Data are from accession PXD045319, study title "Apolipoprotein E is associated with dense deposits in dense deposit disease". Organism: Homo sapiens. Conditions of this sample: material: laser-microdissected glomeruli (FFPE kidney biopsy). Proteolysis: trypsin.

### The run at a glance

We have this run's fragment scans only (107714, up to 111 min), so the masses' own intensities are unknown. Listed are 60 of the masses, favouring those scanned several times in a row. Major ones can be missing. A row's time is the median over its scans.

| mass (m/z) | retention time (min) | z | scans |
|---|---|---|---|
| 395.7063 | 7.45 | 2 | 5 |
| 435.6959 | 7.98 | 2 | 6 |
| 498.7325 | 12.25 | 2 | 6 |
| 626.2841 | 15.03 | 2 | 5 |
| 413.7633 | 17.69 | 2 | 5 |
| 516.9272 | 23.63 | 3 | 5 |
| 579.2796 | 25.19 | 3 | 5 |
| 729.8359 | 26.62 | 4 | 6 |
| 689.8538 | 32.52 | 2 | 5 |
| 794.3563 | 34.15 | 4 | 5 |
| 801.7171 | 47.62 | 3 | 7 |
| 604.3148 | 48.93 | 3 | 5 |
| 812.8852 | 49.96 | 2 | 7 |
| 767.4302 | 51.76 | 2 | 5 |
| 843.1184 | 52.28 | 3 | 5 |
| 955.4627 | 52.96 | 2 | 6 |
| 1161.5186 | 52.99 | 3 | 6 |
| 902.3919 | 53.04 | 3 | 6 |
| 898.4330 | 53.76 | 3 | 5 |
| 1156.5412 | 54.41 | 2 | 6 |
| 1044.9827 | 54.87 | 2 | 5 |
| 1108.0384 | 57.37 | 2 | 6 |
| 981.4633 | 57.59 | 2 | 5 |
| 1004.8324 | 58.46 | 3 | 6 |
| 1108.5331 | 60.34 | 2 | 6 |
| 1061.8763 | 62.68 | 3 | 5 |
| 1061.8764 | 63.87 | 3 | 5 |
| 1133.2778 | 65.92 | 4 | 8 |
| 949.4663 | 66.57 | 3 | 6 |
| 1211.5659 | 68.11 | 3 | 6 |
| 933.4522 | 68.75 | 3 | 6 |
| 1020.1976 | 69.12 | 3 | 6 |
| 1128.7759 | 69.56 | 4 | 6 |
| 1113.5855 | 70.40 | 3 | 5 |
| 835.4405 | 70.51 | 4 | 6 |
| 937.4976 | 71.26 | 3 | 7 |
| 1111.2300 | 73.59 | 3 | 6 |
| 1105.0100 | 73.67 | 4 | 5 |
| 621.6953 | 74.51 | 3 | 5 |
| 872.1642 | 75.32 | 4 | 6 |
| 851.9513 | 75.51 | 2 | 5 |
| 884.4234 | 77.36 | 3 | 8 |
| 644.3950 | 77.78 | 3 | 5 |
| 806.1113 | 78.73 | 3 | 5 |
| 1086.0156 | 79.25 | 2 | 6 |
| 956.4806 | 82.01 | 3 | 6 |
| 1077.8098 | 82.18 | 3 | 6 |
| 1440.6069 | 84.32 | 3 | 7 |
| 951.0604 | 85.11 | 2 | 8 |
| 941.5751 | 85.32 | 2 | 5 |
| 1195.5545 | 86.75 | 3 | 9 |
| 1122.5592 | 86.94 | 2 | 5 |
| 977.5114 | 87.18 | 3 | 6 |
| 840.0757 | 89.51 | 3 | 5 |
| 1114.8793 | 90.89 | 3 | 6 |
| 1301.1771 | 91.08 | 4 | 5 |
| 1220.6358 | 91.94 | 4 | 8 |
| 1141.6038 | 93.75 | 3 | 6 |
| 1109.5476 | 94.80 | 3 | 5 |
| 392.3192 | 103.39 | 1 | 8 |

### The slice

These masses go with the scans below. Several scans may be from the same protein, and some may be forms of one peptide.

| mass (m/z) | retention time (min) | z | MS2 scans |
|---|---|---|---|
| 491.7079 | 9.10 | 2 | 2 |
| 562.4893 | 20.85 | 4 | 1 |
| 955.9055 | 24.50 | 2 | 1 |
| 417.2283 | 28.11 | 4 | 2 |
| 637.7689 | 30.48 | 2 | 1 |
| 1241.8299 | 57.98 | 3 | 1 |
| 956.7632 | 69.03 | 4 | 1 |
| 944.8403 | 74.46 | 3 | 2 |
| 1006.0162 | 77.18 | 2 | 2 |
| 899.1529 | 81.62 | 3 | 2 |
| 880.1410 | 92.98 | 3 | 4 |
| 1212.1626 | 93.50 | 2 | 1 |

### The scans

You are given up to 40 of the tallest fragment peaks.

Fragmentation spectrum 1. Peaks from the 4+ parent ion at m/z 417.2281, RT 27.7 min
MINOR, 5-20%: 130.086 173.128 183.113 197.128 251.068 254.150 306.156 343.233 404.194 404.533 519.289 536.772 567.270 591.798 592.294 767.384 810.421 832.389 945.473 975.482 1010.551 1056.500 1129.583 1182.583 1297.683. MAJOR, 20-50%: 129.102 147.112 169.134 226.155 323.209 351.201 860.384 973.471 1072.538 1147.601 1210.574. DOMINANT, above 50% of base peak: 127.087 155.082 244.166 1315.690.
Rank 1: PGPVPAHSLC(cam)GHLVPK
Confidence: 0.99
From: Laminin subunit beta-2 (LAMB2, P55268)
Marked peaks:
y1+: 147.112
y2+: 244.166
y3+: 343.233
y7+: 810.421
y9+: 1010.551
y10+: 1147.601
y12+: 1315.690
b2+: 155.082
b4+: 351.201
b6+: 519.289
b12+: 1210.574
b12+++: 404.194
y1-H2O+: 129.102
y1-NH3+: 130.086
y2-H2O+: 226.155
y10-H2O+: 1129.583
y12-H2O+: 1297.683
a2+: 127.087
a4+: 323.209
a12+: 1182.583
internal-PV-CO: 169.134
internal-PV: 197.128
internal-GPV: 254.150
internal-PAH: 306.156

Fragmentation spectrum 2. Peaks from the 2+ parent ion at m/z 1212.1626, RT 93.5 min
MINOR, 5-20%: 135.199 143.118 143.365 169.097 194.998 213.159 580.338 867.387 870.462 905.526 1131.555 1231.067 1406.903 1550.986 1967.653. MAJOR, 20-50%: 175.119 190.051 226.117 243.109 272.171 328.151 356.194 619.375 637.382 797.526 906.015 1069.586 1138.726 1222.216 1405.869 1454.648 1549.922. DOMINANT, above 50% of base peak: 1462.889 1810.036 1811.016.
Rank 1: SAQPETPYSGPGLLIDSLVLLPR
Confidence: 0.90
From: Laminin subunit beta-2 (LAMB2, P55268)
Marked peaks:
y1+: 175.119
y2+: 272.171
y7+: 797.526
y10+: 1138.726
y13+: 1405.869
y14+: 1462.889
y15+: 1549.922
y17+: 1810.036
y17++: 905.526
internal-PET: 328.151

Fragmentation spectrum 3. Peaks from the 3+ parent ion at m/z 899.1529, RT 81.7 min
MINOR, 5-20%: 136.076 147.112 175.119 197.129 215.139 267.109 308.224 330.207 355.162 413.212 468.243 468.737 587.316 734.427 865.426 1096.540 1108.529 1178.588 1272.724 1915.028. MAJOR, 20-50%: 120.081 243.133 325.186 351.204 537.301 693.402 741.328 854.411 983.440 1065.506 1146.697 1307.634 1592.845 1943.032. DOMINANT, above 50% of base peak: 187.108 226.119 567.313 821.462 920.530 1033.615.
Rank 1: LEPQVPEQWAELELIVQRPGPVPA
Confidence: 0.99
From: Laminin subunit beta-2 (LAMB2, P55268)
Marked peaks:
y2+: 187.108
y6+: 537.301
y7+: 693.402
y8+: 821.462
y9+: 920.530
y10+: 1033.615
y11+: 1146.697
b2+: 243.133
b4+: 468.243
b5+: 567.313
b10+: 1178.588
b11+: 1307.634
a2+: 215.139
internal-VP: 197.129
internal-PQ: 226.119
internal-PQV: 325.186
internal-PGPV: 351.204
internal-EPQ: 355.162

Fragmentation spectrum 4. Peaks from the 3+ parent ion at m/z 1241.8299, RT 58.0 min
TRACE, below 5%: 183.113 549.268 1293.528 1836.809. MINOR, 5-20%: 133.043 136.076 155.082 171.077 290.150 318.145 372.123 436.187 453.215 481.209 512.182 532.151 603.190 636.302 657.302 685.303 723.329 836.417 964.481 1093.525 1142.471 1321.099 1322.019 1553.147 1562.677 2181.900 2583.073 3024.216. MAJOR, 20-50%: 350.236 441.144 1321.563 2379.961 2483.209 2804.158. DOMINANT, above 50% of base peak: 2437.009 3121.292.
Rank 1: unassigned

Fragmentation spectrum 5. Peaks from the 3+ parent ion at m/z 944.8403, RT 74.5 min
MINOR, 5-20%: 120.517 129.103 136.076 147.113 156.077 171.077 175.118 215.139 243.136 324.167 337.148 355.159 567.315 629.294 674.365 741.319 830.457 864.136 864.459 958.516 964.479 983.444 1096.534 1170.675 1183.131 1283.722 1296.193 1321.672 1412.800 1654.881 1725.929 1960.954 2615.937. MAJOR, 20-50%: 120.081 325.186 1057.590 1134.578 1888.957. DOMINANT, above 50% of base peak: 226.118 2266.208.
Compared with scan 3, the neutral mass is about 137.06 Da heavier. Recurring here: that scan's b2+ and b5+. Shifted by that mass: that scan's y2+ to 324.167 (y3+ here), y6+ to 674.365 (y7+ here), y7+ to 830.457 (y8+ here), y8+ to 958.516 (y9+ here), y9+ to 1057.590 (y10+ here).
Rank 1: LEPQVPEQWAELELIVQRPGPVPAH
Confidence: 0.90
From: Laminin subunit beta-2 (LAMB2, P55268)
Marked peaks:
y1+: 156.077
y3+: 324.167
y7+: 674.365
y8+: 830.457
y9+: 958.516
y10+: 1057.590
y11+: 1170.675
y13+: 1412.800
y20+: 2266.208
y21++: 1183.131
y23+++: 864.136
b2+: 243.136
b5+: 567.315
a2+: 215.139
internal-PQ: 226.118
internal-PQV: 325.186
internal-EPQ: 355.159
internal-PEQWAE: 741.319

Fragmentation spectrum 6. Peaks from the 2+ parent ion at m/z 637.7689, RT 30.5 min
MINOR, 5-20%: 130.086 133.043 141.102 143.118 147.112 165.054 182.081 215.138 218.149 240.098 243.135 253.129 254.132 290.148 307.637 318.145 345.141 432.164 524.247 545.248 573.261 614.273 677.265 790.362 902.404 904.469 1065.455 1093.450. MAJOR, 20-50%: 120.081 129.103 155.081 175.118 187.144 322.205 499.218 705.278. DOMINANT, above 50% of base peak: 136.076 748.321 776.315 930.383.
Rank 1: RC(cam)DLC(cam)APGYY
Confidence: 0.99
From: Laminin subunit beta-2 (LAMB2, P55268)
Marked peaks:
y1+: 182.081
y2+: 345.141
y4+: 499.218
b3+: 432.164
b4+: 545.248
b5+: 705.278
b6+: 776.315
b8+: 930.383
b9+: 1093.450
a6+: 748.321
a9+: 1065.455
internal-PG: 155.081
internal-PGY: 318.145
imm. C(cam): 133.043
imm. Y: 136.076

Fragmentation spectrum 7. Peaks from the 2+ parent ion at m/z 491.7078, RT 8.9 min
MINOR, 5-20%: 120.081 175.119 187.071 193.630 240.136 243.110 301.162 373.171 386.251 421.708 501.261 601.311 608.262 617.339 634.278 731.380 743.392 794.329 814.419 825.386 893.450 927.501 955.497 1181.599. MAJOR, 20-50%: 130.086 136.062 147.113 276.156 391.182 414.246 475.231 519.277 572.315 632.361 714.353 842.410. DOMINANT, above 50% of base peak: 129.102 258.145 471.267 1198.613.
Rank 1: TSGQ(deam)C(cam)LC(cam)R
Confidence: 0.65
Next best: something unlisted (0.35)
From: Laminin subunit beta-2 (LAMB2, P55268), if the peptide is right
Marked peaks:
y1+: 175.119
y4+: 608.262
y6+: 794.329

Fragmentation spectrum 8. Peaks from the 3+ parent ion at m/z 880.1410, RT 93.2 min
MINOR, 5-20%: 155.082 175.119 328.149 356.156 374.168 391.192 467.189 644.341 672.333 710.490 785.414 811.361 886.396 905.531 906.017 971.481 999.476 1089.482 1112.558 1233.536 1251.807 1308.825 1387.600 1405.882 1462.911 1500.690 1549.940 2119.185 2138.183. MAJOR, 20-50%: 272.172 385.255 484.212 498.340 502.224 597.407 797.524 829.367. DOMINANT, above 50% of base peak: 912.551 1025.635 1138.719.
Compared with scan 2, the neutral mass is about 215.09 Da heavier. The peaks in common include scan 2's y1+, y2+, y7+, y10+, y13+, y14+, y15+ and y17++.
Rank 1: TGGSAQPETPYSGPGLLIDSLVLLPR
Confidence: 0.99
From: Laminin subunit beta-2 (LAMB2, P55268)
Marked peaks:
y1+: 175.119
y2+: 272.172
y3+: 385.255
y4+: 498.340
y5+: 597.407
y6+: 710.490
y7+: 797.524
y8+: 912.551
y9+: 1025.635
y10+: 1138.719
y11+: 1251.807
y12+: 1308.825
y13+: 1405.882
y14+: 1462.911
y15+: 1549.940
y17++: 905.531
b5+: 374.168
b6+: 502.224
b9+: 829.367
b11+: 1089.482
b13+: 1233.536
b15+: 1387.600
b16+: 1500.690
y20-H2O+: 2119.185
b5-H2O+: 356.156
b6-H2O+: 484.212
b9-H2O+: 811.361
internal-GP: 155.082
internal-PET: 328.149

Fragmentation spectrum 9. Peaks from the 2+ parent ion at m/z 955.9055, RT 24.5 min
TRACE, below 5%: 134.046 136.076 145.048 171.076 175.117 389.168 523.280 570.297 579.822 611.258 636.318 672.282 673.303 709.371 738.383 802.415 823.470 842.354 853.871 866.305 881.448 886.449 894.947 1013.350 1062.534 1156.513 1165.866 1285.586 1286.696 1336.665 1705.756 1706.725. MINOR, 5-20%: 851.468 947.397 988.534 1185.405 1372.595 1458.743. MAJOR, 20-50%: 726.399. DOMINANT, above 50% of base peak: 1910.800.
Rank 1: C(pyrocam)EAC(cam)APGHFGDPSRPGGR
Confidence: 0.35
Next best: something unlisted (0.65)
From: Laminin subunit beta-2 (LAMB2, P55268), if the peptide is right
Marked peaks:
y1+: 175.117
y7+: 726.399
y13+: 1336.665
b8+: 866.305
b9+: 1013.350
b11+: 1185.405
y7-NH3+: 709.371
prec-NH3++: 947.397
prec+: 1910.800
internal-PGHFGD: 611.258

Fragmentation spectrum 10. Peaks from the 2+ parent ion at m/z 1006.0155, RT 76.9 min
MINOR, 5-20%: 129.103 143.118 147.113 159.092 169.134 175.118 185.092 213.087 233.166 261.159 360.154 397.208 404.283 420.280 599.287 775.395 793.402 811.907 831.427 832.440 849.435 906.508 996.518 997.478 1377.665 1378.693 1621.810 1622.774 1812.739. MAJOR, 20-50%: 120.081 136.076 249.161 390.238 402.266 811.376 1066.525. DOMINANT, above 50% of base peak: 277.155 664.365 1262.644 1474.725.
Rank 1: YLIFPN(deam)PVC(cam)LEPGISYK
Confidence: 0.99
From: Laminin subunit beta-2 (LAMB2, P55268)
Marked peaks:
y1+: 147.113
y3+: 397.208
y6+: 664.365
y7+: 793.402
y9+: 1066.525
y11+: 1262.644
y12+: 1377.665
y13+: 1474.725
b2+: 277.155
b3+: 390.238
y1-H2O+: 129.103
y7-H2O+: 775.395
a2+: 249.161
internal-PN(deam)-CO: 185.092
internal-PN(deam): 213.087
internal-IF-CO: 233.166
internal-IF: 261.159
internal-FPN(deam): 360.154
internal-PVC(cam)LE: 599.287
imm. F: 120.081
imm. Y: 136.076

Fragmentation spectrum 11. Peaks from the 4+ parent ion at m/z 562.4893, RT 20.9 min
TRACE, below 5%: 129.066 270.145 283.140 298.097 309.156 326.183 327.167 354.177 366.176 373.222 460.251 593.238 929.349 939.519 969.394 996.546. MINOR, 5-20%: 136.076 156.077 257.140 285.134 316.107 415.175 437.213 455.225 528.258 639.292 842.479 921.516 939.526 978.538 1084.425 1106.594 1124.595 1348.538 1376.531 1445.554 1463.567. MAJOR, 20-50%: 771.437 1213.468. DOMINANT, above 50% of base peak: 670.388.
Rank 1: HFATSC(cam)HQDEYSQQIVC(cam)H
Confidence: 0.99
From: Laminin subunit beta-2 (LAMB2, P55268)
Marked peaks:
y1+: 156.077
y2+: 316.107
y3+: 415.175
y4+: 528.258
b2+: 285.134
b8+: 969.394
b9+: 1084.425
b10+: 1213.468
b11+: 1376.531
b12+: 1463.567
y2-H2O+: 298.097
y5-NH3+: 639.292
b12-H2O+: 1445.554
a2+: 257.140
a11+: 1348.538
imm. Y: 136.076

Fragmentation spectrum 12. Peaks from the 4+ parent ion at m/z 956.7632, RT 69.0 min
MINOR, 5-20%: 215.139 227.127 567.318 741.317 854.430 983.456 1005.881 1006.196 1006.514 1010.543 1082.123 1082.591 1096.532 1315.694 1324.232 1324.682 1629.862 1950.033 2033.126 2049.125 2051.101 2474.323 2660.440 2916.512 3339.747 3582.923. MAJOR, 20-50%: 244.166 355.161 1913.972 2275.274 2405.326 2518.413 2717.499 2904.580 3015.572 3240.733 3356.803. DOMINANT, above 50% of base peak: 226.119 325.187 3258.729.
Against scan 5, the neutral mass is about 991.52 Da heavier. Recurring here: that scan's b5+. Moved by the same mass: that scan's y3+ to 1315.694 (y12+ here), y9+ to 1950.033 (y18+ here), y10+ to 2049.125 (y19+ here).
Rank 1: LEPQVPEQWAELELIVQRPGPVPAHSLC(cam)GHLVPK
Confidence: 0.90
From: Laminin subunit beta-2 (LAMB2, P55268)
Marked peaks:
y2+: 244.166
y9+: 1010.543
y12+: 1315.694
y18+: 1950.033
y19+: 2049.125
y21+: 2275.274
y25+: 2717.499
y30+: 3356.803
b5+: 567.318
y29-NH3+: 3240.733
y30-NH3+: 3339.747
b24-NH3+: 2660.440
a2+: 215.139
internal-PQV: 325.187
internal-EPQ: 355.161
internal-PEQWAE: 741.317

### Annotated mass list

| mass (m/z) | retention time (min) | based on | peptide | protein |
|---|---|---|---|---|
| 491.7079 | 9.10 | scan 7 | TSGQ(deam)C(cam)LC(cam)R (uncertain) | LAMB2, if the peptide is right |
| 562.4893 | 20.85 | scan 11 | HFATSC(cam)HQDEYSQQIVC(cam)H | LAMB2 |
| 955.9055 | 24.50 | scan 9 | C(pyrocam)EAC(cam)APGHFGDPSRPGGR (only a guess) | LAMB2, if the peptide is right |
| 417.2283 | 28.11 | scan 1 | PGPVPAHSLC(cam)GHLVPK | LAMB2 |
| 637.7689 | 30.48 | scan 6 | RC(cam)DLC(cam)APGYY | LAMB2 |
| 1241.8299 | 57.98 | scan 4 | unassigned | - |
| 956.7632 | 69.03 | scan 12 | LEPQVPEQWAELELIVQRPGPVPAHSLC(cam)GHLVPK | LAMB2 |
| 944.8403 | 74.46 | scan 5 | LEPQVPEQWAELELIVQRPGPVPAH | LAMB2 |
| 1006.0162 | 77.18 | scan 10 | YLIFPN(deam)PVC(cam)LEPGISYK | LAMB2 |
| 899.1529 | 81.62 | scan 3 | LEPQVPEQWAELELIVQRPGPVPA | LAMB2 |
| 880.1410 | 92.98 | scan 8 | TGGSAQPETPYSGPGLLIDSLVLLPR | LAMB2 |
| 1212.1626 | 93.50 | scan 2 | SAQPETPYSGPGLLIDSLVLLPR | LAMB2 |

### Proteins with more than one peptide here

- Scans 1, 2, 3, 5, 6, 8, 10, 11 and 12: 9 peptides of Laminin subunit beta-2 (LAMB2, P55268). These scans cover residues 627-660, 674-690, 698-723, 812-821 and 938-955 of its 1798 residues. Scans 7 and 9 may belong here too.